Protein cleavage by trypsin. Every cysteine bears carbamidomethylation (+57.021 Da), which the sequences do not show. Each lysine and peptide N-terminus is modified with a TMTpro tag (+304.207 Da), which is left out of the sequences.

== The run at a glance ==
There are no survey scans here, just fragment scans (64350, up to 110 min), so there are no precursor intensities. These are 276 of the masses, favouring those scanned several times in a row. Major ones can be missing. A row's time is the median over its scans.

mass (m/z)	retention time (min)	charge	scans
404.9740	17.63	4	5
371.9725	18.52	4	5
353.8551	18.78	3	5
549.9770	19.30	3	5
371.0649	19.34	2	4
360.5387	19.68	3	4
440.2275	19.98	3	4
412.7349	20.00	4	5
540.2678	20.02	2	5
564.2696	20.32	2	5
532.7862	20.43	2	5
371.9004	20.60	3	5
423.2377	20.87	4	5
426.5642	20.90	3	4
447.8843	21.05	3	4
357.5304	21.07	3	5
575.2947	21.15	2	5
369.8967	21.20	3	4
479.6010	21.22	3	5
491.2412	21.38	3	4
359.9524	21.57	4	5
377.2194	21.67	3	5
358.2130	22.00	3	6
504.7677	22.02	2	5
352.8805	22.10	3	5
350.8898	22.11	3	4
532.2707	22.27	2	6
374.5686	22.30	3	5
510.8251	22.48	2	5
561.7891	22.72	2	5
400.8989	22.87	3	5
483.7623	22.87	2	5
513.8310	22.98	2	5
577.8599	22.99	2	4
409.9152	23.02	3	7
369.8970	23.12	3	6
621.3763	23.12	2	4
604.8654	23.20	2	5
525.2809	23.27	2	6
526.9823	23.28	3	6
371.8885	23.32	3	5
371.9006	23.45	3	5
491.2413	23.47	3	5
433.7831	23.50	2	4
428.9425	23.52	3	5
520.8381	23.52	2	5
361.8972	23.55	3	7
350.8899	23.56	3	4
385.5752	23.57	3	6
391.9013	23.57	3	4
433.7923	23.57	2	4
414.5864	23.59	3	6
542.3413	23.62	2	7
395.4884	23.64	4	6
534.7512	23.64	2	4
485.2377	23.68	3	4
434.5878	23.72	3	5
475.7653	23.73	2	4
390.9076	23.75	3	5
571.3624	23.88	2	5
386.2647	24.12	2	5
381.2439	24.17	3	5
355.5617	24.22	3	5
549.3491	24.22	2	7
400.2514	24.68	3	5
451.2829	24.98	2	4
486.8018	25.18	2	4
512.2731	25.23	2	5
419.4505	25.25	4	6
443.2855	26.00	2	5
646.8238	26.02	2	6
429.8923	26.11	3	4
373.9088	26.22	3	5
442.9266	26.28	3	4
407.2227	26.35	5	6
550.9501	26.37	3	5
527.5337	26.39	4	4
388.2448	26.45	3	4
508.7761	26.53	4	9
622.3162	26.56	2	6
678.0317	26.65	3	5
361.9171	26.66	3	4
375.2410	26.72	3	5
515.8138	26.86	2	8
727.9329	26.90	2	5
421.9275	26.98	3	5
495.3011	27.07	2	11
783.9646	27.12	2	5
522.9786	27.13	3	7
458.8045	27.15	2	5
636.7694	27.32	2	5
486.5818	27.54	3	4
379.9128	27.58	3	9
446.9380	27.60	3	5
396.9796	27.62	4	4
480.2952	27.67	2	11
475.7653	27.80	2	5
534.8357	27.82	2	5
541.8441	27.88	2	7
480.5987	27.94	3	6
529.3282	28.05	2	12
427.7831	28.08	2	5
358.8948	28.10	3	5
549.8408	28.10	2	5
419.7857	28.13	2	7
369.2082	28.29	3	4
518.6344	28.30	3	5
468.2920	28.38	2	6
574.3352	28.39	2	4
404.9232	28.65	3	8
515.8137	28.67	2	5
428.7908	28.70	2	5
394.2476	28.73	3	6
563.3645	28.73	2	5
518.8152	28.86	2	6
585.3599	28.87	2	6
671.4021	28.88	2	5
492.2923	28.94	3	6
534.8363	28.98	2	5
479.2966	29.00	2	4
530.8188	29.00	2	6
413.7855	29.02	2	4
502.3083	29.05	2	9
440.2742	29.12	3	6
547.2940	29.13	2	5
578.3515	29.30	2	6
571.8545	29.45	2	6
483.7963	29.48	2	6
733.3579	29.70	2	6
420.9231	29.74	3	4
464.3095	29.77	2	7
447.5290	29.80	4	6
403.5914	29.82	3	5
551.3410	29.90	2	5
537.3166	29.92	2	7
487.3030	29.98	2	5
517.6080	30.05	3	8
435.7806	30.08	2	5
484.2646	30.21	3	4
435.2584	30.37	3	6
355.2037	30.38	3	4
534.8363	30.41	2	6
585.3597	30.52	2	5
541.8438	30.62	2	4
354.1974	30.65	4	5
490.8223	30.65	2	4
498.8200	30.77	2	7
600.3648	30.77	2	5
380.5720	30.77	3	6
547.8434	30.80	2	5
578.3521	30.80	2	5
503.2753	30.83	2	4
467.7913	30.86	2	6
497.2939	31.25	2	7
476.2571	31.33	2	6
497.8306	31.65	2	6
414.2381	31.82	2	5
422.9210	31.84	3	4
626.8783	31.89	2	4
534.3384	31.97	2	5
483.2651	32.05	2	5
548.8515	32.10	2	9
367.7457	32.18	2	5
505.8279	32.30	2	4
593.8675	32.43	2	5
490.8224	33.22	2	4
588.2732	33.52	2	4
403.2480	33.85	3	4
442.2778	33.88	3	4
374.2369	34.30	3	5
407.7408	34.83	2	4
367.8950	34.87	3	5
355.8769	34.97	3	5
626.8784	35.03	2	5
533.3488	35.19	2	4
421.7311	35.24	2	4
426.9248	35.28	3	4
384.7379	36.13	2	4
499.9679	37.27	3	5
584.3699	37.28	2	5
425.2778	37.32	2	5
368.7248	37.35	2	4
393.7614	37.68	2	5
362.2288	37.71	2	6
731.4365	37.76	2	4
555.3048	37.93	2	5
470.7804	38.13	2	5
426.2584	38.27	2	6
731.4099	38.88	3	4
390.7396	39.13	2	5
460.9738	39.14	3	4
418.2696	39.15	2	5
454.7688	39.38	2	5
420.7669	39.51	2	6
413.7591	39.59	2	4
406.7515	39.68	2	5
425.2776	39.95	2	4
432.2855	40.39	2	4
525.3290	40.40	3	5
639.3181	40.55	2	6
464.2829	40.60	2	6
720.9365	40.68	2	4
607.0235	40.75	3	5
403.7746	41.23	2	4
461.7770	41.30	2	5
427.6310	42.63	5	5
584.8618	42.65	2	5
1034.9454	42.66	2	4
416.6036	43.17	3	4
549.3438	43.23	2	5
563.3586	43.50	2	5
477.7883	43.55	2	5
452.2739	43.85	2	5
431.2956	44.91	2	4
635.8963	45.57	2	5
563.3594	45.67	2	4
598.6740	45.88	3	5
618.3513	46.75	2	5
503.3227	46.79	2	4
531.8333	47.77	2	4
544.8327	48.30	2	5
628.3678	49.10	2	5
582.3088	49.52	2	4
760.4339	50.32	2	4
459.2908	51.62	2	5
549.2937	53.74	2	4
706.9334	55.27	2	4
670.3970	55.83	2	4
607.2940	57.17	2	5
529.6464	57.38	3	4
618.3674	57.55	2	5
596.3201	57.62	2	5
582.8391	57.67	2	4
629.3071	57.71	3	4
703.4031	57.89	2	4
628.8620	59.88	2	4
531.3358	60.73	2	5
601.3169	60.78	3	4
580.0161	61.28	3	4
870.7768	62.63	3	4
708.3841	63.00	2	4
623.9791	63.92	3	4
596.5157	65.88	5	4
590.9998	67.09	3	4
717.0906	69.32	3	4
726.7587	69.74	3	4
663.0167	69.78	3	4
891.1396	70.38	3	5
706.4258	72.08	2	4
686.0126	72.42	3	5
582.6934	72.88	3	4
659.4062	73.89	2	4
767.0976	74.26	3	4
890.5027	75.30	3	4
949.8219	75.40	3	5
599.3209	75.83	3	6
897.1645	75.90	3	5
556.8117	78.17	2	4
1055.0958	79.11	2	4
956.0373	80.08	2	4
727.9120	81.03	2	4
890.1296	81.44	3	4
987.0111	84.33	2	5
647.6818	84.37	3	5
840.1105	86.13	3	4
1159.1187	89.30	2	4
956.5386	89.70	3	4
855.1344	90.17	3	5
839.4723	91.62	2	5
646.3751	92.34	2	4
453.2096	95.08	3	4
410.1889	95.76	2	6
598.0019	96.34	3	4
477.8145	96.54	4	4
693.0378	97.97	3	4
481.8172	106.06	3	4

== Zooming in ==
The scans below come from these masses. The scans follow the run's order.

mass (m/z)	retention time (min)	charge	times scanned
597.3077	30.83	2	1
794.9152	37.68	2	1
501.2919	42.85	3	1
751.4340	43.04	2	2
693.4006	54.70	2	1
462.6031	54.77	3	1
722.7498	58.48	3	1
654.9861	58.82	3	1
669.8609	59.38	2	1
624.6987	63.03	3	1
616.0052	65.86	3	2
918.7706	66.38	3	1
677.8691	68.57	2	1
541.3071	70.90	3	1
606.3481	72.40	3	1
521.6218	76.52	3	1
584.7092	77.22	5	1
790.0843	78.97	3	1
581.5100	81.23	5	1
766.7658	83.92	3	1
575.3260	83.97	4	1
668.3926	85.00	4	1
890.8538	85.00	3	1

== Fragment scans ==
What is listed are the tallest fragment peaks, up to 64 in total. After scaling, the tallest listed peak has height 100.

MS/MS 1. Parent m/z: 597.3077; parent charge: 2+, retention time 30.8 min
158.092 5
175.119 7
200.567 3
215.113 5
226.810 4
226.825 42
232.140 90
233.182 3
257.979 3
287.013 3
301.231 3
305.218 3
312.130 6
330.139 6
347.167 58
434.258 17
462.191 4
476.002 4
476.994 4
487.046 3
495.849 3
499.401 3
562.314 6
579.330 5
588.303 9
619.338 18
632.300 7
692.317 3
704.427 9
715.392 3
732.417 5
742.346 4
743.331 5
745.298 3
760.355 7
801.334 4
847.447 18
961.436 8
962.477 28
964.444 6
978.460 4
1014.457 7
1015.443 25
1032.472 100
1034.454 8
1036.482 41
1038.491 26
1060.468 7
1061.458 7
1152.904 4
Leading candidate: EQGLDDGR, 99%
Explained peaks:
158.092 5 y1-NH3
175.119 7 y1
200.567 3 ?
215.113 5 y2-NH3
226.810 4 ?
226.825 42 ?
232.140 90 y2
233.182 3 ?
257.979 3 ?
287.013 3 ?
301.231 3 ?
305.218 3 ?
312.130 6 ?
330.139 6 y3-NH3
347.167 58 y3
434.258 17 b1
462.191 4 y4
476.002 4 ?
476.994 4 ?
487.046 3 ?
495.849 3 ?
499.401 3 ?
562.314 6 b2
579.330 5 ?
588.303 9 precursor-H2O 2+
619.338 18 b3
632.300 7 y6
692.317 3 ?
704.427 9 a4
715.392 3 b4-NH3
732.417 5 b4
742.346 4 y7-H2O
743.331 5 y7-NH3
745.298 3 ?
760.355 7 y7
801.334 4 ?
847.447 18 b5
961.436 8 ?
962.477 28 b6
964.444 6 ?
978.460 4 ?
1014.457 7 ?
1015.443 25 ?
1032.472 100 ?
1034.454 8 ?
1036.482 41 ?
1038.491 26 ?
1060.468 7 ?
1061.458 7 ?
1152.904 4 ?

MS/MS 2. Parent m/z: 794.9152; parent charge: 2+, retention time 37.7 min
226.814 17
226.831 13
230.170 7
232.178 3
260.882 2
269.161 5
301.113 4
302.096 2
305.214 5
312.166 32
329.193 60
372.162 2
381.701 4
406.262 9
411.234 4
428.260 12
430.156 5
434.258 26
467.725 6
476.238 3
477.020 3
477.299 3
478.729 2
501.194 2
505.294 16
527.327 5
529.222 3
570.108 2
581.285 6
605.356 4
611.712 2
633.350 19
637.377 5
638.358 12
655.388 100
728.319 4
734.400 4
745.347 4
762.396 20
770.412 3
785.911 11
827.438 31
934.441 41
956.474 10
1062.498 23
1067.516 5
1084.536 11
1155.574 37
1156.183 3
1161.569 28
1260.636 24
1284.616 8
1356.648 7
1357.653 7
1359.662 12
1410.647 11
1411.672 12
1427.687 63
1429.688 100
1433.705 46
Leading candidate: EAQEGDQVVPGR, 99%
Explained peaks:
226.814 17 ?
226.831 13 ?
230.170 7 ?
232.178 3 ?
260.882 2 ?
269.161 5 ?
301.113 4 int. GDQ
302.096 2 int. EGD
305.214 5 tag ion
312.166 32 y3-NH3
329.193 60 y3
372.162 2 ?
381.701 4 ?
406.262 9 a1
411.234 4 y4-NH3
428.260 12 y4
430.156 5 int. QEGD
434.258 26 b1
467.725 6 ?
476.238 3 ?
477.020 3 ?
477.299 3 a2
478.729 2 ?
501.194 2 ?
505.294 16 b2
527.327 5 y5
529.222 3 ?
570.108 2 ?
581.285 6 ?
605.356 4 a3
611.712 2 ?
633.350 19 b3
637.377 5 ?
638.358 12 y6-NH3
655.388 100 y6
728.319 4 ?
734.400 4 a4
745.347 4 ?
762.396 20 b4
770.412 3 y7
785.911 11 precursor-H2O 2+
827.438 31 y8
934.441 41 b6
956.474 10 y9
1062.498 23 b7
1067.516 5 y10-NH3
1084.536 11 y10
1155.574 37 y11
1156.183 3 ?
1161.569 28 b8
1260.636 24 b9
1284.616 8 ?
1356.648 7 ?
1357.653 7 ?
1359.662 12 ?
1410.647 11 ?
1411.672 12 ?
1427.687 63 ?
1429.688 100 ?
1433.705 46 ?

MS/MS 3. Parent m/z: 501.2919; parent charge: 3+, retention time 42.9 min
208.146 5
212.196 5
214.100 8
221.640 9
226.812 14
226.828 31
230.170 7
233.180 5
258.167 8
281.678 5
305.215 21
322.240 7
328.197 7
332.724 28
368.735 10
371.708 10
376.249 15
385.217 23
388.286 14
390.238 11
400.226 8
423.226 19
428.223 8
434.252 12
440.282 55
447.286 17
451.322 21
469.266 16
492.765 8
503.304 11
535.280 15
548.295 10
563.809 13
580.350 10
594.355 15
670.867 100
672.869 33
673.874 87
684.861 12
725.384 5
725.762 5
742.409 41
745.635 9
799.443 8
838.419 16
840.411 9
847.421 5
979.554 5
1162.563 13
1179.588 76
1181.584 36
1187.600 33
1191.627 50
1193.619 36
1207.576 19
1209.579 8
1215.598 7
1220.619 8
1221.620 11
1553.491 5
Leading candidate: AAFEDKGR, 90%
Explained peaks:
208.146 5 ?
212.196 5 ?
214.100 8 ?
221.640 9 ?
226.812 14 ?
226.828 31 ?
230.170 7 ?
233.180 5 ?
258.167 8 ?
281.678 5 ?
305.215 21 tag ion
322.240 7 ?
328.197 7 ?
332.724 28 y3 2+
368.735 10 ?
371.708 10 ?
376.249 15 b1
385.217 23 ?
388.286 14 ?
390.238 11 y4 2+
400.226 8 ?
423.226 19 ?
428.223 8 ?
434.252 12 ?
440.282 55 ?
447.286 17 b2
451.322 21 ?
469.266 16 ?
492.765 8 ?
503.304 11 ?
535.280 15 ?
548.295 10 ?
563.809 13 y7 2+
580.350 10 ?
594.355 15 b3
670.867 100 ?
672.869 33 ?
673.874 87 ?
684.861 12 ?
725.384 5 ?
725.762 5 ?
742.409 41 ?
745.635 9 ?
799.443 8 ?
838.419 16 b5
840.411 9 ?
847.421 5 ?
979.554 5 ?
1162.563 13 ?
1179.588 76 ?
1181.584 36 ?
1187.600 33 ?
1191.627 50 ?
1193.619 36 ?
1207.576 19 ?
1209.579 8 ?
1215.598 7 ?
1220.619 8 ?
1221.620 11 ?
1553.491 5 ?

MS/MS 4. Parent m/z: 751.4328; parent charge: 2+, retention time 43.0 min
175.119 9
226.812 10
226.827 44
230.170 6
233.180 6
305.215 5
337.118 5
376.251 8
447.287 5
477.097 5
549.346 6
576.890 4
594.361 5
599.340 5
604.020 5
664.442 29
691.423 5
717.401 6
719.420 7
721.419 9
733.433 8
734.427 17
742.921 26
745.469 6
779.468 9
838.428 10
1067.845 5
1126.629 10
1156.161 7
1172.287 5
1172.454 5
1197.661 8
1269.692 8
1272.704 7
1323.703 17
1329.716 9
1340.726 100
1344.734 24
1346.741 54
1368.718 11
Same neutral mass as scan 3, in a different charge state and at about the same time. Recurring here: scan 3's b1, b2, b3 and b5.
Leading candidate: AAFEDKGR, 99%
Explained peaks:
175.119 9 y1
226.812 10 ?
226.827 44 ?
230.170 6 ?
233.180 6 ?
305.215 5 tag ion
337.118 5 ?
376.251 8 b1
447.287 5 b2
477.097 5 ?
549.346 6 ?
576.890 4 ?
594.361 5 b3
599.340 5 ?
604.020 5 ?
664.442 29 y3
691.423 5 ?
717.401 6 ?
719.420 7 ?
721.419 9 ?
733.433 8 ?
734.427 17 ?
742.921 26 precursor-NH3 2+
745.469 6 ?
779.468 9 y4
838.428 10 b5
1067.845 5 ?
1126.629 10 y7
1156.161 7 ?
1172.287 5 ?
1172.454 5 ?
1197.661 8 ?
1269.692 8 ?
1272.704 7 ?
1323.703 17 ?
1329.716 9 ?
1340.726 100 ?
1344.734 24 ?
1346.741 54 ?
1368.718 11 ?

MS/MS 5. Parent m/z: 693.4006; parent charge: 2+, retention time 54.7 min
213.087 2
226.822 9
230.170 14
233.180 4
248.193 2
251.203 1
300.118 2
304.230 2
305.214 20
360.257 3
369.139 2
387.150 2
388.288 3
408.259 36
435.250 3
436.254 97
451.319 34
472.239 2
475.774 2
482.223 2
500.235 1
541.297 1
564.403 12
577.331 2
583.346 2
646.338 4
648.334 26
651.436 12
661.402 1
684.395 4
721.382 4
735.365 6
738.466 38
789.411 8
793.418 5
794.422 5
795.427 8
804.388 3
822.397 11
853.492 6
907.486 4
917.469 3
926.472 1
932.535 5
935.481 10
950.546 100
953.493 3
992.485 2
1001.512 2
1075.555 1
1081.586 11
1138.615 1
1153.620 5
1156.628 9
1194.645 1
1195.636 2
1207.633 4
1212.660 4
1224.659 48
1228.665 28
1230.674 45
Leading candidate: MPDSSLK, 99%
Explained peaks:
213.087 2 int. PD
226.822 9 ?
230.170 14 ?
233.180 4 ?
248.193 2 ?
251.203 1 ?
300.118 2 int. PDS
304.230 2 ?
305.214 20 tag ion
360.257 3 ?
369.139 2 ?
387.150 2 int. PDSS
388.288 3 ?
408.259 36 a1
435.250 3 ?
436.254 97 b1
451.319 34 y1
472.239 2 ?
475.774 2 y6 2+
482.223 2 ?
500.235 1 int. PDSSL
541.297 1 ?
564.403 12 y2
577.331 2 ?
583.346 2 ?
646.338 4 ?
648.334 26 b3
651.436 12 y3
661.402 1 ?
684.395 4 precursor-H2O 2+
721.382 4 ?
735.365 6 b4
738.466 38 y4
789.411 8 ?
793.418 5 ?
794.422 5 ?
795.427 8 ?
804.388 3 b5-H2O
822.397 11 b5
853.492 6 y5
907.486 4 a6
917.469 3 b6-H2O
926.472 1 ?
932.535 5 y6-H2O
935.481 10 b6
950.546 100 y6
953.493 3 ?
992.485 2 ?
1001.512 2 ?
1075.555 1 ?
1081.586 11 ?
1138.615 1 ?
1153.620 5 ?
1156.628 9 ?
1194.645 1 ?
1195.636 2 ?
1207.633 4 ?
1212.660 4 ?
1224.659 48 ?
1228.665 28 ?
1230.674 45 ?

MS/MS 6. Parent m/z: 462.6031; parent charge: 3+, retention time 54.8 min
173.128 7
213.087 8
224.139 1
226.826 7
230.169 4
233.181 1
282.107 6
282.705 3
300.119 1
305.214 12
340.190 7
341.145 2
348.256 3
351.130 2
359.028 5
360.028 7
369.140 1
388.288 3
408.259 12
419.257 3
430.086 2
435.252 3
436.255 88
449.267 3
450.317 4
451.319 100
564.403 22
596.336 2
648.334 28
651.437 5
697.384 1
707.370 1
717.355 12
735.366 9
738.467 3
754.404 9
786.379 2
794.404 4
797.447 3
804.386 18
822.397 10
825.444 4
The same neutral mass as scan 5, at another charge and at about the same time. The peaks in common include that scan's b1, b3, b4, b5, y1, y2, y3 and y4.
Leading candidate: MPDSSLK, 99%
Explained peaks:
173.128 7 ?
213.087 8 int. PD
224.139 1 ?
226.826 7 ?
230.169 4 ?
233.181 1 ?
282.107 6 int. PDS-H2O
282.705 3 y2 2+
300.119 1 int. PDS
305.214 12 tag ion
340.190 7 ?
341.145 2 ?
348.256 3 ?
351.130 2 ?
359.028 5 ?
360.028 7 ?
369.140 1 ?
388.288 3 ?
408.259 12 a1
419.257 3 ?
430.086 2 ?
435.252 3 ?
436.255 88 b1
449.267 3 ?
450.317 4 ?
451.319 100 y1
564.403 22 y2
596.336 2 ?
648.334 28 b3
651.437 5 y3
697.384 1 ?
707.370 1 a4
717.355 12 b4-H2O
735.366 9 b4
738.467 3 y4
754.404 9 ?
786.379 2 ?
794.404 4 a5
797.447 3 ?
804.386 18 b5-H2O
822.397 10 b5
825.444 4 ?

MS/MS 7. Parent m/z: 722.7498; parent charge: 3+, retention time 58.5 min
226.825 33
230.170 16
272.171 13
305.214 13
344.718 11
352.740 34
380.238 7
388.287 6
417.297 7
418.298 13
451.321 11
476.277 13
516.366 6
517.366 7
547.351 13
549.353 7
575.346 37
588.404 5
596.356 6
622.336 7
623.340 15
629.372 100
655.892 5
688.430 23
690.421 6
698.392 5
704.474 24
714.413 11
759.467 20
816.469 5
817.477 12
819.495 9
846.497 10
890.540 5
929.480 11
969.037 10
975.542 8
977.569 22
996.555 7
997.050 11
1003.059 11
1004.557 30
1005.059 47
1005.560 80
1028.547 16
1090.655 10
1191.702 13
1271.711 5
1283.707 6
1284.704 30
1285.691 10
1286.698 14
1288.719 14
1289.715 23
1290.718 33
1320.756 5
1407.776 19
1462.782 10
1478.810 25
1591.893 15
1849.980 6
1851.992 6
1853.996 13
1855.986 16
Leading candidate: GNVLASETLSADKPR, 99%
Explained peaks:
226.825 33 ?
230.170 16 ?
272.171 13 y2
305.214 13 tag ion
344.718 11 ?
352.740 34 y3 2+
380.238 7 ?
388.287 6 ?
417.297 7 ?
418.298 13 ?
451.321 11 ?
476.277 13 b2
516.366 6 ?
517.366 7 ?
547.351 13 a3
549.353 7 ?
575.346 37 b3
588.404 5 ?
596.356 6 y8 2+
622.336 7 ?
623.340 15 ?
629.372 100 ?
655.892 5 ?
688.430 23 b4
690.421 6 ?
698.392 5 ?
704.474 24 y3
714.413 11 ?
759.467 20 b5
816.469 5 ?
817.477 12 ?
819.495 9 y4
846.497 10 b6
890.540 5 y5
929.480 11 ?
969.037 10 ?
975.542 8 b7
977.569 22 y6
996.555 7 b14 2+
997.050 11 b14 2+ 13C
1003.059 11 ?
1004.557 30 ?
1005.059 47 ?
1005.560 80 ?
1028.547 16 ?
1090.655 10 y7
1191.702 13 y8
1271.711 5 ?
1283.707 6 ?
1284.704 30 ?
1285.691 10 ?
1286.698 14 ?
1288.719 14 ?
1289.715 23 ?
1290.718 33 ?
1320.756 5 y9
1407.776 19 y10
1462.782 10 b12
1478.810 25 y11
1591.893 15 y12
1849.980 6 ?
1851.992 6 ?
1853.996 13 ?
1855.986 16 ?

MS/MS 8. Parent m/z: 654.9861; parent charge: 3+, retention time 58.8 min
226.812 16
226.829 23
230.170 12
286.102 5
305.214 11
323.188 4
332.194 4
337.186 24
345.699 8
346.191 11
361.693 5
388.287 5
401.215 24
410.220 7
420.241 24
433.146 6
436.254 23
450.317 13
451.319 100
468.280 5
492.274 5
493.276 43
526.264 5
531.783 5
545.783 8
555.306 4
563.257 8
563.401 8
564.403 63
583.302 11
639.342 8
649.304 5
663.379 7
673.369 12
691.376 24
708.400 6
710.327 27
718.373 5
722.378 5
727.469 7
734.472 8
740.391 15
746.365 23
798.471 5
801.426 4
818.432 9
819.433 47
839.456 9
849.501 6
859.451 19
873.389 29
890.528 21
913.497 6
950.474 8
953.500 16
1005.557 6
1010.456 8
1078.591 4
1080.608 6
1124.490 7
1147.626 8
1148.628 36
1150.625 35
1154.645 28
Leading candidate: YNGTVNHYFLCDR, 99%
Explained peaks:
226.812 16 ?
226.829 23 ?
230.170 12 ?
286.102 5 ?
305.214 11 tag ion
323.188 4 ?
332.194 4 ?
337.186 24 ?
345.699 8 ?
346.191 11 ?
361.693 5 ?
388.287 5 ?
401.215 24 ?
410.220 7 ?
420.241 24 ?
433.146 6 y3-NH3
436.254 23 ?
450.317 13 ?
451.319 100 ?
468.280 5 b1
492.274 5 ?
493.276 43 ?
526.264 5 ?
531.783 5 ?
545.783 8 b7 2+
555.306 4 ?
563.257 8 y4
563.401 8 ?
564.403 63 ?
583.302 11 ?
639.342 8 b3
649.304 5 precursor-NH3 3+
663.379 7 ?
673.369 12 ?
691.376 24 ?
708.400 6 ?
710.327 27 y5
718.373 5 ?
722.378 5 b4-H2O
727.469 7 ?
734.472 8 ?
740.391 15 b4
746.365 23 ?
798.471 5 ?
801.426 4 ?
818.432 9 ?
819.433 47 ?
839.456 9 b5
849.501 6 ?
859.451 19 ?
873.389 29 y6
890.528 21 ?
913.497 6 ?
950.474 8 ?
953.500 16 b6
1005.557 6 ?
1010.456 8 y7
1078.591 4 ?
1080.608 6 ?
1124.490 7 y8
1147.626 8 ?
1148.628 36 ?
1150.625 35 ?
1154.645 28 ?

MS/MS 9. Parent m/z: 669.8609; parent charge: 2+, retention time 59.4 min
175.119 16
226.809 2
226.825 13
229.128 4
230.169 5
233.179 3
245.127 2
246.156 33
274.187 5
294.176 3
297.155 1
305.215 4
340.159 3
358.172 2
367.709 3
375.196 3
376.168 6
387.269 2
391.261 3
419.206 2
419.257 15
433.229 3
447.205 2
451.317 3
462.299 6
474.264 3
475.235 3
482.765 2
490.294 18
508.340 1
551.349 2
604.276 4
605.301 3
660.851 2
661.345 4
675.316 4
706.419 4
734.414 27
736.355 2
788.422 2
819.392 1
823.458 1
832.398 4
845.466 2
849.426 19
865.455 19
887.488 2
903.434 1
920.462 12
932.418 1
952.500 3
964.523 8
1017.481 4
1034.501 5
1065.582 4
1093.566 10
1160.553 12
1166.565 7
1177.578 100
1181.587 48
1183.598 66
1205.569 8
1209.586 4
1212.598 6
Leading candidate: NAPFMVEAR, 99%
Explained peaks:
175.119 16 y1
226.809 2 ?
226.825 13 ?
229.128 4 y2-NH3
230.169 5 ?
233.179 3 ?
245.127 2 ?
246.156 33 y2
274.187 5 ?
294.176 3 ?
297.155 1 ?
305.215 4 tag ion
340.159 3 ?
358.172 2 y3-NH3
367.709 3 ?
375.196 3 y3
376.168 6 int. PFM
387.269 2 ?
391.261 3 a1
419.206 2 ?
419.257 15 b1
433.229 3 ?
447.205 2 int. APFM
451.317 3 ?
462.299 6 a2
474.264 3 y4
475.235 3 int. PFMV
482.765 2 ?
490.294 18 b2
508.340 1 ?
551.349 2 ?
604.276 4 int. PFMVE
605.301 3 y5
660.851 2 precursor-H2O 2+
661.345 4 precursor-NH3 2+
675.316 4 int. PFMVEA
706.419 4 a4
734.414 27 b4
736.355 2 ?
788.422 2 ?
819.392 1 ?
823.458 1 ?
832.398 4 y7-NH3
845.466 2 ?
849.426 19 y7
865.455 19 b5
887.488 2 ?
903.434 1 y8-NH3
920.462 12 y8
932.418 1 ?
952.500 3 ?
964.523 8 b6
1017.481 4 ?
1034.501 5 ?
1065.582 4 ?
1093.566 10 b7
1160.553 12 ?
1166.565 7 ?
1177.578 100 ?
1181.587 48 ?
1183.598 66 ?
1205.569 8 ?
1209.586 4 ?
1212.598 6 ?

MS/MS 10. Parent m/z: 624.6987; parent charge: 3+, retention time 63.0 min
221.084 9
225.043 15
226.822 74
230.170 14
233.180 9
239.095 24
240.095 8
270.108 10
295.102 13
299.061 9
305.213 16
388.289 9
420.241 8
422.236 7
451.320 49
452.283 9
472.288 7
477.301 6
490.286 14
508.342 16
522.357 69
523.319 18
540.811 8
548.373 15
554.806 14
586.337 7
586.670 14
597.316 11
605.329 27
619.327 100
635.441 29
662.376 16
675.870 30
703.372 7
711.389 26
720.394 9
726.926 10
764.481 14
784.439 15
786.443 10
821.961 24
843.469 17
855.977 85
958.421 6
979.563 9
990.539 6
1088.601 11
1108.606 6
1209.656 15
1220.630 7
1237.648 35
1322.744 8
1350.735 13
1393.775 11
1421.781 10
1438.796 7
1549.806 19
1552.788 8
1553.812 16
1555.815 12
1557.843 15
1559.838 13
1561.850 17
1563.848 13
Leading candidate: DRGGLGFTEIAK, 90%
Explained peaks:
221.084 9 ?
225.043 15 ?
226.822 74 ?
230.170 14 ?
233.180 9 ?
239.095 24 ?
240.095 8 ?
270.108 10 ?
295.102 13 ?
299.061 9 ?
305.213 16 tag ion
388.289 9 ?
420.241 8 b1
422.236 7 b6-NH3 2+
451.320 49 y1
452.283 9 ?
472.288 7 ?
477.301 6 ?
490.286 14 ?
508.342 16 ?
522.357 69 y2
523.319 18 ?
540.811 8 ?
548.373 15 ?
554.806 14 b8 2+
586.337 7 ?
586.670 14 ?
597.316 11 ?
605.329 27 ?
619.327 100 b9 2+
635.441 29 y3
662.376 16 ?
675.870 30 b10 2+
703.372 7 ?
711.389 26 b11 2+
720.394 9 ?
726.926 10 y11 2+
764.481 14 y4
784.439 15 ?
786.443 10 b5-NH3
821.961 24 ?
843.469 17 b6-NH3
855.977 85 ?
958.421 6 ?
979.563 9 ?
990.539 6 b7-NH3
1088.601 11 ?
1108.606 6 b8
1209.656 15 a9
1220.630 7 b9-NH3
1237.648 35 b9
1322.744 8 a10
1350.735 13 b10
1393.775 11 a11
1421.781 10 b11
1438.796 7 ?
1549.806 19 ?
1552.788 8 ?
1553.812 16 ?
1555.815 12 ?
1557.843 15 ?
1559.838 13 ?
1561.850 17 ?
1563.848 13 ?

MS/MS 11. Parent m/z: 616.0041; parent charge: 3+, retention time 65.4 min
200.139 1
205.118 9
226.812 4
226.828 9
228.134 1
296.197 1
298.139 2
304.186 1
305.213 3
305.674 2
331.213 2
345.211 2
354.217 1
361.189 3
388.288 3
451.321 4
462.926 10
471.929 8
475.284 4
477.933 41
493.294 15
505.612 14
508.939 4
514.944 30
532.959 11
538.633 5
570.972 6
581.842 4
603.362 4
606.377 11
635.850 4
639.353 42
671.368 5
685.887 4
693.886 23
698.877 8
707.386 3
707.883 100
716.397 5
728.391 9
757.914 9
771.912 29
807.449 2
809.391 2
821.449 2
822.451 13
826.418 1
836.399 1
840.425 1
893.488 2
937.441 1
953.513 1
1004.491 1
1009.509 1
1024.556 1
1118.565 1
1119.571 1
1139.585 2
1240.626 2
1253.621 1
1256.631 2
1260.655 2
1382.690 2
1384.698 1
Leading candidate: TSLTDALRDHQVSV, 99%
Explained peaks:
200.139 1 int. QV-CO
205.118 9 y2
226.812 4 ?
226.828 9 ?
228.134 1 int. QV
296.197 1 ?
298.139 2 ?
304.186 1 y3
305.213 3 tag ion
305.674 2 ?
331.213 2 ?
345.211 2 ?
354.217 1 ?
361.189 3 ?
388.288 3 ?
451.321 4 ?
462.926 10 ?
471.929 8 ?
475.284 4 b2-H2O
477.933 41 ?
493.294 15 b2
505.612 14 ?
508.939 4 ?
514.944 30 ?
532.959 11 ?
538.633 5 ?
570.972 6 ?
581.842 4 b8 2+
603.362 4 ?
606.377 11 b3
635.850 4 ?
639.353 42 b9 2+
671.368 5 ?
685.887 4 ?
693.886 23 ?
698.877 8 b10-H2O 2+
707.386 3 ?
707.883 100 b10 2+
716.397 5 ?
728.391 9 ?
757.914 9 ?
771.912 29 b11 2+
807.449 2 ?
809.391 2 ?
821.449 2 b12 2+
822.451 13 b5
826.418 1 ?
836.399 1 ?
840.425 1 y7
893.488 2 b6
937.441 1 ?
953.513 1 y8
1004.491 1 ?
1009.509 1 ?
1024.556 1 y9
1118.565 1 ?
1119.571 1 ?
1139.585 2 y10
1240.626 2 y11
1253.621 1 ?
1256.631 2 ?
1260.655 2 ?
1382.690 2 ?
1384.698 1 ?

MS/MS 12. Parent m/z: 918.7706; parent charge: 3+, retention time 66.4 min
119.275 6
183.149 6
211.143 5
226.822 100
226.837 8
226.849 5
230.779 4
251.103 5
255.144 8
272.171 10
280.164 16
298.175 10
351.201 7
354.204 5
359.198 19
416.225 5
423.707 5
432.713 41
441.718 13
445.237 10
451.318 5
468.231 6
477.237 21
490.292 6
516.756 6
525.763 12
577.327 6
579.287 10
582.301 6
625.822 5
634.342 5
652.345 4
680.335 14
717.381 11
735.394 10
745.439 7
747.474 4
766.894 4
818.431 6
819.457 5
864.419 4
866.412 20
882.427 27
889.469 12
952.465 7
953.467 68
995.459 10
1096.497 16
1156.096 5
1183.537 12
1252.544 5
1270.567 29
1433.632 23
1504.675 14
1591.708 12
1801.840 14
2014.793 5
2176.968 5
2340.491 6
Leading candidate: NASGTM[Oxidation]APLSAYSSTEWTYGSPR, 99%
Explained peaks:
119.275 6 ?
183.149 6 int. PL-CO
211.143 5 int. PL
226.822 100 ?
226.837 8 ?
226.849 5 ?
230.779 4 ?
251.103 5 int. YS
255.144 8 y2-NH3
272.171 10 y2
280.164 16 int. PLS-H2O
298.175 10 int. PLS
351.201 7 ?
354.204 5 ?
359.198 19 y3
416.225 5 y4
423.707 5 ?
432.713 41 ?
441.718 13 ?
445.237 10 ?
451.318 5 ?
468.231 6 ?
477.237 21 ?
490.292 6 b2
516.756 6 ?
525.763 12 ?
577.327 6 b3
579.287 10 y5
582.301 6 ?
625.822 5 ?
634.342 5 b4
652.345 4 ?
680.335 14 y6
717.381 11 b5-H2O
735.394 10 b5
745.439 7 ?
747.474 4 ?
766.894 4 ?
818.431 6 b6-CH4SO
819.457 5 ?
864.419 4 b6-H2O
866.412 20 y7
882.427 27 b6
889.469 12 b7-CH4SO
952.465 7 ?
953.467 68 b7
995.459 10 y8
1096.497 16 y9
1156.096 5 ?
1183.537 12 y10
1252.544 5 y11-H2O
1270.567 29 y11
1433.632 23 y12
1504.675 14 y13
1591.708 12 y14
1801.840 14 y16
2014.793 5 ?
2176.968 5 ?
2340.491 6 ?

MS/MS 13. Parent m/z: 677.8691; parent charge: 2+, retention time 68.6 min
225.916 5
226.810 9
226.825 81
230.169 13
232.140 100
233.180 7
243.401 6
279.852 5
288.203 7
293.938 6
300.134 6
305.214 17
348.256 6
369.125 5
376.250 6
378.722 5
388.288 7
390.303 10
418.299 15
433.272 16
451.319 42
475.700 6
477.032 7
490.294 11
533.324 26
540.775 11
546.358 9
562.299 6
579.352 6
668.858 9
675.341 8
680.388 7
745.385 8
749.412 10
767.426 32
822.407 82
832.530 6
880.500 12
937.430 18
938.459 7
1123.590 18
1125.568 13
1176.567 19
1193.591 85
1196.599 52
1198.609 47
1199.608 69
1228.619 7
Leading candidate: LDFSLQDGR, 99%
Explained peaks:
225.916 5 ?
226.810 9 ?
226.825 81 ?
230.169 13 ?
232.140 100 y2
233.180 7 ?
243.401 6 ?
279.852 5 ?
288.203 7 ?
293.938 6 ?
300.134 6 ?
305.214 17 tag ion
348.256 6 ?
369.125 5 ?
376.250 6 ?
378.722 5 ?
388.288 7 ?
390.303 10 a1
418.299 15 b1
433.272 16 ?
451.319 42 ?
475.700 6 ?
477.032 7 ?
490.294 11 ?
533.324 26 b2
540.775 11 ?
546.358 9 ?
562.299 6 ?
579.352 6 ?
668.858 9 precursor-H2O 2+
675.341 8 y6
680.388 7 b3
745.385 8 ?
749.412 10 b4-H2O
767.426 32 b4
822.407 82 y7
832.530 6 ?
880.500 12 b5
937.430 18 y8
938.459 7 ?
1123.590 18 b7
1125.568 13 ?
1176.567 19 ?
1193.591 85 ?
1196.599 52 ?
1198.609 47 ?
1199.608 69 ?
1228.619 7 ?

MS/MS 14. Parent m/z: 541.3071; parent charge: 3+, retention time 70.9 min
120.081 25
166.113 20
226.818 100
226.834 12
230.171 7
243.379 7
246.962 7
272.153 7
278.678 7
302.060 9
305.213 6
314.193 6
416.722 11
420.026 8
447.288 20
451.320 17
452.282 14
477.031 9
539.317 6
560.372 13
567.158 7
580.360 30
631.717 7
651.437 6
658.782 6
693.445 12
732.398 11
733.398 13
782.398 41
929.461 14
Leading candidate: FSQDFIEK, 99%
Explained peaks:
120.081 25 immonium F
166.113 20 ?
226.818 100 ?
226.834 12 ?
230.171 7 ?
243.379 7 ?
246.962 7 ?
272.153 7 ?
278.678 7 ?
302.060 9 ?
305.213 6 tag ion
314.193 6 ?
416.722 11 ?
420.026 8 ?
447.288 20 ?
451.320 17 y1
452.282 14 b1
477.031 9 ?
539.317 6 b2
560.372 13 ?
567.158 7 ?
580.360 30 y2
631.717 7 ?
651.437 6 ?
658.782 6 ?
693.445 12 y3
732.398 11 ?
733.398 13 ?
782.398 41 b4
929.461 14 b5

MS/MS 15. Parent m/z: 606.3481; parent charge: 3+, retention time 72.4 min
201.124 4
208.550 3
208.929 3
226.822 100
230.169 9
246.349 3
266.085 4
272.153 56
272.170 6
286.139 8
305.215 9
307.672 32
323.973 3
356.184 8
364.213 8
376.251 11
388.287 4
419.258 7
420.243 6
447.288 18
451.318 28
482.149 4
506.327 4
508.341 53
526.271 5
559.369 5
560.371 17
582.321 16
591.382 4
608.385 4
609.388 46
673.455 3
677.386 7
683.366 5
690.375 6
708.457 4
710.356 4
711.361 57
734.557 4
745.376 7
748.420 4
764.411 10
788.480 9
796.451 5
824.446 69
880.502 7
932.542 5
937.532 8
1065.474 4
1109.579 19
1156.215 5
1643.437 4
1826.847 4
Leading candidate: NYELIGDVTGK, 99%
Explained peaks:
201.124 4 int. VT
208.550 3 ?
208.929 3 ?
226.822 100 ?
230.169 9 ?
246.349 3 ?
266.085 4 ?
272.153 56 ?
272.170 6 ?
286.139 8 int. IGD
305.215 9 tag ion
307.672 32 ?
323.973 3 ?
356.184 8 ?
364.213 8 ?
376.251 11 ?
388.287 4 ?
419.258 7 b1
420.243 6 ?
447.288 18 ?
451.318 28 y1
482.149 4 ?
506.327 4 ?
508.341 53 y2
526.271 5 ?
559.369 5 ?
560.371 17 ?
582.321 16 b2
591.382 4 y3-H2O
608.385 4 ?
609.388 46 y3
673.455 3 ?
677.386 7 ?
683.366 5 a3
690.375 6 ?
708.457 4 y4
710.356 4 ?
711.361 57 b3
734.557 4 ?
745.376 7 ?
748.420 4 ?
764.411 10 ?
788.480 9 ?
796.451 5 a4
824.446 69 b4
880.502 7 y6
932.542 5 ?
937.532 8 b5
1065.474 4 ?
1109.579 19 b7
1156.215 5 ?
1643.437 4 ?
1826.847 4 ?

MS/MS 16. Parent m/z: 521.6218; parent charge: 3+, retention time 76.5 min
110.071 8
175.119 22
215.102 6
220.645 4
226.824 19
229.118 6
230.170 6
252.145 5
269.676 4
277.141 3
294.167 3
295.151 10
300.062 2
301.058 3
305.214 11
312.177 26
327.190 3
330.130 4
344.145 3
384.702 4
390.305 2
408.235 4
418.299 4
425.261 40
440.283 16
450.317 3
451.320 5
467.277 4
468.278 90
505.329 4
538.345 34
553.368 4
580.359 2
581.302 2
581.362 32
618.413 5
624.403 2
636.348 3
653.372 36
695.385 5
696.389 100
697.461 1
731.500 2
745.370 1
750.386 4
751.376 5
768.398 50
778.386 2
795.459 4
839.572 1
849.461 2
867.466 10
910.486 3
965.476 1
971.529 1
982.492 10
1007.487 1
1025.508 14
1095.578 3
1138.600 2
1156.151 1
Leading candidate: YIDVDDLLHR, 99%
Explained peaks:
110.071 8 immonium H
175.119 22 y1
215.102 6 int. DV
220.645 4 ?
226.824 19 ?
229.118 6 int. ID
230.170 6 ?
252.145 5 ?
269.676 4 y4 2+
277.141 3 ?
294.167 3 y2-H2O
295.151 10 y2-NH3
300.062 2 ?
301.058 3 ?
305.214 11 tag ion
312.177 26 y2
327.190 3 y5 2+
330.130 4 int. DVD
344.145 3 int. DDL
384.702 4 y6 2+
390.305 2 ?
408.235 4 y3-NH3
418.299 4 ?
425.261 40 y3
440.283 16 a1
450.317 3 ?
451.320 5 ?
467.277 4 ?
468.278 90 b1
505.329 4 ?
538.345 34 y4
553.368 4 a2
580.359 2 ?
581.302 2 ?
581.362 32 b2
618.413 5 ?
624.403 2 ?
636.348 3 y5-NH3
653.372 36 y5
695.385 5 ?
696.389 100 b3
697.461 1 ?
731.500 2 ?
745.370 1 ?
750.386 4 y6-H2O
751.376 5 y6-NH3
768.398 50 y6
778.386 2 ?
795.459 4 b4
839.572 1 ?
849.461 2 y7-H2O
867.466 10 y7
910.486 3 b5
965.476 1 y8-NH3
971.529 1 ?
982.492 10 y8
1007.487 1 ?
1025.508 14 b6
1095.578 3 y9
1138.600 2 b7
1156.151 1 ?

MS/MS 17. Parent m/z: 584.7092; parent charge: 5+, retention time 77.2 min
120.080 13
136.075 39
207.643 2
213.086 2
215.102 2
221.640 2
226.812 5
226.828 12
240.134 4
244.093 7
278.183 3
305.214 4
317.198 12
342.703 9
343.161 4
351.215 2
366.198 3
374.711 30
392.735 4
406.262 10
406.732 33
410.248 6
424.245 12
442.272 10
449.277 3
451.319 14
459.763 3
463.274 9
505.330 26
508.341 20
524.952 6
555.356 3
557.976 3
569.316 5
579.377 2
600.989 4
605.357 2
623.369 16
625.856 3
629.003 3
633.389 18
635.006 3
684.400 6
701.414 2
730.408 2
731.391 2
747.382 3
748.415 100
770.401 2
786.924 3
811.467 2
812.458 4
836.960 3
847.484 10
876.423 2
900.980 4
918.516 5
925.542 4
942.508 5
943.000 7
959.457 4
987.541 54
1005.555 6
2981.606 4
Leading candidate: HLEQLPDLAHNVETFTM[Oxidation]DGK, 99%
Explained peaks:
120.080 13 immonium F
136.075 39 ?
207.643 2 ?
213.086 2 ?
215.102 2 ?
221.640 2 b1 2+
226.812 5 ?
226.828 12 ?
240.134 4 ?
244.093 7 ?
278.183 3 b2 2+
305.214 4 tag ion
317.198 12 ?
342.703 9 b3 2+
343.161 4 int. NVE
351.215 2 ?
366.198 3 ?
374.711 30 ?
392.735 4 ?
406.262 10 ?
406.732 33 b4 2+
410.248 6 ?
424.245 12 ?
442.272 10 b1
449.277 3 ?
451.319 14 y1
459.763 3 ?
463.274 9 b5 2+
505.330 26 ?
508.341 20 y2
524.952 6 b11 3+
555.356 3 b2
557.976 3 b12 3+
569.316 5 b7 2+
579.377 2 ?
600.989 4 b13 3+
605.357 2 y3-H2O
623.369 16 y3
625.856 3 b8 2+
629.003 3 ?
633.389 18 ?
635.006 3 ?
684.400 6 b3
701.414 2 ?
730.408 2 ?
731.391 2 ?
747.382 3 ?
748.415 100 ?
770.401 2 y4
786.924 3 b11 2+
811.467 2 ?
812.458 4 b4
836.960 3 ?
847.484 10 ?
876.423 2 ?
900.980 4 b13 2+
918.516 5 ?
925.542 4 b5
942.508 5 b14-H2O 2+
943.000 7 ?
959.457 4 ?
987.541 54 ?
1005.555 6 ?
2981.606 4 ?

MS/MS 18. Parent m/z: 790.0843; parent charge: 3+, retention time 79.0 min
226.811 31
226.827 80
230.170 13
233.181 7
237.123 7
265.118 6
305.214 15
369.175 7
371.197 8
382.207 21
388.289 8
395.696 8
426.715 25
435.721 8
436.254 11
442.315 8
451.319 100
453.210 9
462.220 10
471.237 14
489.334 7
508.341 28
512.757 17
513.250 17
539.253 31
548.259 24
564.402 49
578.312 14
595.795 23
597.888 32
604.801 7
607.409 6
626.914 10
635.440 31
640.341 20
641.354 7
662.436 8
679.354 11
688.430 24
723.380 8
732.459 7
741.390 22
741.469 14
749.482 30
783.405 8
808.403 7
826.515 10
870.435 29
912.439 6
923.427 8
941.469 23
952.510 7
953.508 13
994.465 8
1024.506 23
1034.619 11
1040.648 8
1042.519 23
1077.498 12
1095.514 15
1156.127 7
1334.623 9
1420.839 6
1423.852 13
Leading candidate: MGFTEATYEN[Deamidated]GINALK, 90%
Explained peaks:
226.811 31 ?
226.827 80 ?
230.170 13 ?
233.181 7 ?
237.123 7 ?
265.118 6 ?
305.214 15 tag ion
369.175 7 ?
371.197 8 ?
382.207 21 ?
388.289 8 ?
395.696 8 ?
426.715 25 ?
435.721 8 ?
436.254 11 b1
442.315 8 ?
451.319 100 y1
453.210 9 ?
462.220 10 ?
471.237 14 ?
489.334 7 ?
508.341 28 ?
512.757 17 ?
513.250 17 ?
539.253 31 ?
548.259 24 ?
564.402 49 y2
578.312 14 ?
595.795 23 ?
597.888 32 ?
604.801 7 ?
607.409 6 ?
626.914 10 ?
635.440 31 y3
640.341 20 b3
641.354 7 ?
662.436 8 ?
679.354 11 ?
688.430 24 ?
723.380 8 b4-H2O
732.459 7 y4-NH3
741.390 22 b4
741.469 14 ?
749.482 30 y4
783.405 8 ?
808.403 7 ?
826.515 10 ?
870.435 29 b5
912.439 6 ?
923.427 8 ?
941.469 23 b6
952.510 7 ?
953.508 13 ?
994.465 8 ?
1024.506 23 b7-H2O
1034.619 11 y7
1040.648 8 ?
1042.519 23 b7
1077.498 12 ?
1095.514 15 ?
1156.127 7 ?
1334.623 9 b9
1420.839 6 ?
1423.852 13 ?

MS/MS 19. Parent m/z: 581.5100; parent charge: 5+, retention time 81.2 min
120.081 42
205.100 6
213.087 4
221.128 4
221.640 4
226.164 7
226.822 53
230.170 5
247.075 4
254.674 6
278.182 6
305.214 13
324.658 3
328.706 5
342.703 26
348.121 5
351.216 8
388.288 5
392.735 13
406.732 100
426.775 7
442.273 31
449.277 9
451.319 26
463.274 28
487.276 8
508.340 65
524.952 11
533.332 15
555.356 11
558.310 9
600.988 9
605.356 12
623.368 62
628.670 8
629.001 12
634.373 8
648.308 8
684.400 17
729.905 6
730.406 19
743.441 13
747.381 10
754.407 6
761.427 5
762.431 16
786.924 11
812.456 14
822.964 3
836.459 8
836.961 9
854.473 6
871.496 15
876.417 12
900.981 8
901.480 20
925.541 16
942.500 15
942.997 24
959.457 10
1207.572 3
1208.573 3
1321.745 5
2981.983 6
Compared with scan 17, the neutral mass is about 16.00 Da lighter. Recurring here: that scan's b5 2+, b11 2+, b11 3+, b13 2+, b13 3+, y1, y2 and y3. Shifted by that mass: that scan's y4 to 754.407.
Leading candidate: HLEQLPDLAHNVETFTMDGK, 98%
Explained peaks:
120.081 42 immonium F
205.100 6 ?
213.087 4 int. PD
221.128 4 ?
221.640 4 b1 2+
226.164 7 y1 2+
226.822 53 ?
230.170 5 ?
247.075 4 int. MD
254.674 6 y2 2+
278.182 6 b2 2+
305.214 13 tag ion
324.658 3 ?
328.706 5 ?
342.703 26 b3 2+
348.121 5 int. TMD
351.216 8 ?
388.288 5 ?
392.735 13 ?
406.732 100 b4 2+
426.775 7 ?
442.273 31 b1
449.277 9 ?
451.319 26 y1
463.274 28 b5 2+
487.276 8 ?
508.340 65 y2
524.952 11 b11 3+
533.332 15 ?
555.356 11 b2
558.310 9 ?
600.988 9 b13 3+
605.356 12 y3-H2O
623.368 62 y3
628.670 8 ?
629.001 12 ?
634.373 8 ?
648.308 8 int. PDLAHN
684.400 17 b3
729.905 6 b10 2+
730.406 19 ?
743.441 13 ?
747.381 10 ?
754.407 6 y4
761.427 5 ?
762.431 16 ?
786.924 11 b11 2+
812.456 14 b4
822.964 3 ?
836.459 8 b12 2+
836.961 9 b12 2+ 13C
854.473 6 ?
871.496 15 ?
876.417 12 ?
900.981 8 b13 2+
901.480 20 ?
925.541 16 b5
942.500 15 b14-H2O 2+
942.997 24 b14-NH3 2+
959.457 10 ?
1207.572 3 ?
1208.573 3 ?
1321.745 5 b9
2981.983 6 ?

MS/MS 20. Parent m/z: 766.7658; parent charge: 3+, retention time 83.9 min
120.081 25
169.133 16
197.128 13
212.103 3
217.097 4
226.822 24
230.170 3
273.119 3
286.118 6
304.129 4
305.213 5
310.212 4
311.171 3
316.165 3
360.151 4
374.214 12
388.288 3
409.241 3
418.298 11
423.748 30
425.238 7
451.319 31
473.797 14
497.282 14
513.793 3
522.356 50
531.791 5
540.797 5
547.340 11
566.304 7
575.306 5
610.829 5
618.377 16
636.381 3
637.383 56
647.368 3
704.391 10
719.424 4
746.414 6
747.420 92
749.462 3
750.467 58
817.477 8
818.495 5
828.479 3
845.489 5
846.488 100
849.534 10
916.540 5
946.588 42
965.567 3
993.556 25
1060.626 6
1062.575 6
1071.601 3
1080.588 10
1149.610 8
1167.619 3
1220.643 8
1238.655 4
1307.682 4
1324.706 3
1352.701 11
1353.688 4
Leading candidate: IEAEVFSSANPVLDAK, 99%
Explained peaks:
120.081 25 immonium F
169.133 16 int. PV-CO
197.128 13 int. PV
212.103 3 int. NP
217.097 4 ?
226.822 24 ?
230.170 3 ?
273.119 3 int. SAN
286.118 6 ?
304.129 4 ?
305.213 5 tag ion
310.212 4 int. PVL
311.171 3 int. NPV
316.165 3 ?
360.151 4 int. SSAN
374.214 12 ?
388.288 3 ?
409.241 3 ?
418.298 11 b1
423.748 30 ?
425.238 7 int. PVLD
451.319 31 y1
473.797 14 y6 2+
497.282 14 ?
513.793 3 ?
522.356 50 y2
531.791 5 ?
540.797 5 ?
547.340 11 b2
566.304 7 ?
575.306 5 ?
610.829 5 ?
618.377 16 b3
636.381 3 ?
637.383 56 y3
647.368 3 ?
704.391 10 ?
719.424 4 a4
746.414 6 ?
747.420 92 b4
749.462 3 ?
750.467 58 y4
817.477 8 ?
818.495 5 a5
828.479 3 b5-H2O
845.489 5 ?
846.488 100 b5
849.534 10 y5
916.540 5 ?
946.588 42 y6
965.567 3 a6
993.556 25 b6
1060.626 6 y7
1062.575 6 b7-H2O
1071.601 3 ?
1080.588 10 b7
1149.610 8 b8-H2O
1167.619 3 b8
1220.643 8 b9-H2O
1238.655 4 b9
1307.682 4 ?
1324.706 3 a10
1352.701 11 b10
1353.688 4 ?

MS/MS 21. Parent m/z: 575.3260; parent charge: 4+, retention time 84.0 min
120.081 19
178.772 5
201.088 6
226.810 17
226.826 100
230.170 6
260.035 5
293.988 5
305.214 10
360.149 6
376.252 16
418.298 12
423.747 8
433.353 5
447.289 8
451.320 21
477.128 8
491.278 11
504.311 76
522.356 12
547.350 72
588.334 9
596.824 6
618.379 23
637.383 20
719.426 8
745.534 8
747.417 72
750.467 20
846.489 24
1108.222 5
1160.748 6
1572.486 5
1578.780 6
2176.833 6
Same neutral mass as scan 20, at another charge and at about the same time. Recurring here: scan 20's b1, b3, b4, b5, y1, y2, y3 and y4.
Leading candidate: IEAEVFSSANPVLDAK, 99%
Explained peaks:
120.081 19 immonium F
178.772 5 ?
201.088 6 int. EA
226.810 17 ?
226.826 100 ?
230.170 6 ?
260.035 5 ?
293.988 5 ?
305.214 10 tag ion
360.149 6 int. SSAN
376.252 16 ?
418.298 12 b1
423.747 8 ?
433.353 5 ?
447.289 8 ?
451.320 21 y1
477.128 8 ?
491.278 11 ?
504.311 76 ?
522.356 12 y2
547.350 72 ?
588.334 9 ?
596.824 6 ?
618.379 23 b3
637.383 20 y3
719.426 8 a4
745.534 8 ?
747.417 72 b4
750.467 20 y4
846.489 24 b5
1108.222 5 ?
1160.748 6 ?
1572.486 5 ?
1578.780 6 ?
2176.833 6 ?

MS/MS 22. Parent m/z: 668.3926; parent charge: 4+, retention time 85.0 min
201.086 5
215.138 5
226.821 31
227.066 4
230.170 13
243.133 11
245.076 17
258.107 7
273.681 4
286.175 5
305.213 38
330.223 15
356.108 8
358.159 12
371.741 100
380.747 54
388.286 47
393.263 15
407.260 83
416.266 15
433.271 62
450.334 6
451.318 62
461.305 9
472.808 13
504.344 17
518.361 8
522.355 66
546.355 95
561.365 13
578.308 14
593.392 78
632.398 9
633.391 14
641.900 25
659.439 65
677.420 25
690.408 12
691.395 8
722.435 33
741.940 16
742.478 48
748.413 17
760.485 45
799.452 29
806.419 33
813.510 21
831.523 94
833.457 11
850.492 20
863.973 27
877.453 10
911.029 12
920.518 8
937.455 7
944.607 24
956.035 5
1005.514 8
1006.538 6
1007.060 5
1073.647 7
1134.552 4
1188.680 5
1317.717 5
Leading candidate: QLLTALEDEAKQEAAK, 99%
Explained peaks:
201.086 5 int. EA
215.138 5 int. LT
226.821 31 ?
227.066 4 int. ED-H2O
230.170 13 ?
243.133 11 int. LE
245.076 17 int. ED
258.107 7 int. QE
273.681 4 ?
286.175 5 int. LTA
305.213 38 tag ion
330.223 15 ?
356.108 8 ?
358.159 12 int. LED
371.741 100 ?
380.747 54 ?
388.286 47 ?
393.263 15 ?
407.260 83 ?
416.266 15 ?
433.271 62 b1
450.334 6 ?
451.318 62 y1
461.305 9 ?
472.808 13 ?
504.344 17 y2-H2O
518.361 8 a2
522.355 66 y2
546.355 95 b2
561.365 13 int. KQ
578.308 14 ?
593.392 78 y3
632.398 9 ?
633.391 14 y6-NH3 2+
641.900 25 y6 2+
659.439 65 b3
677.420 25 y7 2+
690.408 12 int. KQE
691.395 8 ?
722.435 33 y4
741.940 16 y8 2+
742.478 48 b4-H2O
748.413 17 int. DEAK
760.485 45 b4
799.452 29 y9 2+
806.419 33 ?
813.510 21 b5-H2O
831.523 94 b5
833.457 11 ?
850.492 20 y5
863.973 27 y10 2+
877.453 10 ?
911.029 12 b11 2+
920.518 8 y11 2+
937.455 7 ?
944.607 24 b6
956.035 5 y12 2+
1005.514 8 ?
1006.538 6 ?
1007.060 5 ?
1073.647 7 b7
1134.552 4 ?
1188.680 5 b8
1317.717 5 b9

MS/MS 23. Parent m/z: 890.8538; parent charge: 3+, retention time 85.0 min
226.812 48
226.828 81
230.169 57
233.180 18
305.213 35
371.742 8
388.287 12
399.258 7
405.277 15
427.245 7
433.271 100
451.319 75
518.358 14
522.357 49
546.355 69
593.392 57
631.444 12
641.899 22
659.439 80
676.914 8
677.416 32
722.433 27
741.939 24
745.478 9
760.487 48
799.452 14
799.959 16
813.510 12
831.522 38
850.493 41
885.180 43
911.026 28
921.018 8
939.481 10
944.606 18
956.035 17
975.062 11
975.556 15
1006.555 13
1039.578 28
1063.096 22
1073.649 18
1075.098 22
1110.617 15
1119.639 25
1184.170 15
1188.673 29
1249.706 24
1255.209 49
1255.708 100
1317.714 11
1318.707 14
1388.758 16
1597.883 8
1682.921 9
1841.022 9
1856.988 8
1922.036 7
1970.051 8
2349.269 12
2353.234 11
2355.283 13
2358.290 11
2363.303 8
Same neutral mass as scan 22, at another charge and at about the same time. Shared peaks include that scan's y3, y4, y5, y6 2+, y7 2+, y8 2+, y9 2+ and y12 2+.
Leading candidate: QLLTALEDEAKQEAAK, 99%
Explained peaks:
226.812 48 ?
226.828 81 ?
230.169 57 ?
233.180 18 ?
305.213 35 tag ion
371.742 8 ?
388.287 12 ?
399.258 7 int. LLTA
405.277 15 a1
427.245 7 ?
433.271 100 b1
451.319 75 y1
518.358 14 a2
522.357 49 y2
546.355 69 b2
593.392 57 y3
631.444 12 a3
641.899 22 y6 2+
659.439 80 b3
676.914 8 ?
677.416 32 y7 2+
722.433 27 y4
741.939 24 y8 2+
745.478 9 ?
760.487 48 b4
799.452 14 y9 2+
799.959 16 y9 2+ 13C
813.510 12 b5-H2O
831.522 38 b5
850.493 41 y5
885.180 43 precursor-NH3 3+
911.026 28 b11 2+
921.018 8 ?
939.481 10 ?
944.606 18 b6
956.035 17 y12 2+
975.062 11 b12 2+
975.556 15 b12 2+ 13C
1006.555 13 y13 2+
1039.578 28 b13 2+
1063.096 22 y14 2+
1073.649 18 b7
1075.098 22 b14 2+
1110.617 15 b15 2+
1119.639 25 y15 2+
1184.170 15 ?
1188.673 29 b8
1249.706 24 ?
1255.209 49 ?
1255.708 100 ?
1317.714 11 b9
1318.707 14 b9 13C
1388.758 16 b10
1597.883 8 y9
1682.921 9 ?
1841.022 9 ?
1856.988 8 ?
1922.036 7 ?
1970.051 8 ?
2349.269 12 ?
2353.234 11 ?
2355.283 13 ?
2358.290 11 ?
2363.303 8 ?

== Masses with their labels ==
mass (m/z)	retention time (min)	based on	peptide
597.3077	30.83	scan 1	EQGLDDGR
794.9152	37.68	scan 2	EAQEGDQVVPGR
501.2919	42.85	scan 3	AAFEDKGR
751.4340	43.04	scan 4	AAFEDKGR
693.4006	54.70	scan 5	MPDSSLK
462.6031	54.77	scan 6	MPDSSLK
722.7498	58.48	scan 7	GNVLASETLSADKPR
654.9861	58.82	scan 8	YNGTVNHYFLCDR
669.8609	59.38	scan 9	NAPFMVEAR
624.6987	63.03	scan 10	DRGGLGFTEIAK
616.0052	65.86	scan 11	TSLTDALRDHQVSV
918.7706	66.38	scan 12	NASGTM[Oxidation]APLSAYSSTEWTYGSPR
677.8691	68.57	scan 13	LDFSLQDGR
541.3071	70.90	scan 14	FSQDFIEK
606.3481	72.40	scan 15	NYELIGDVTGK
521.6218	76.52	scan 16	YIDVDDLLHR
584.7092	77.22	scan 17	HLEQLPDLAHNVETFTM[Oxidation]DGK
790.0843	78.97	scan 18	MGFTEATYEN[Deamidated]GINALK
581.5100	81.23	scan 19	HLEQLPDLAHNVETFTMDGK
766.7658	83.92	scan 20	IEAEVFSSANPVLDAK
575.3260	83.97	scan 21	IEAEVFSSANPVLDAK
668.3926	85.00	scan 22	QLLTALEDEAKQEAAK
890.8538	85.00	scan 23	QLLTALEDEAKQEAAK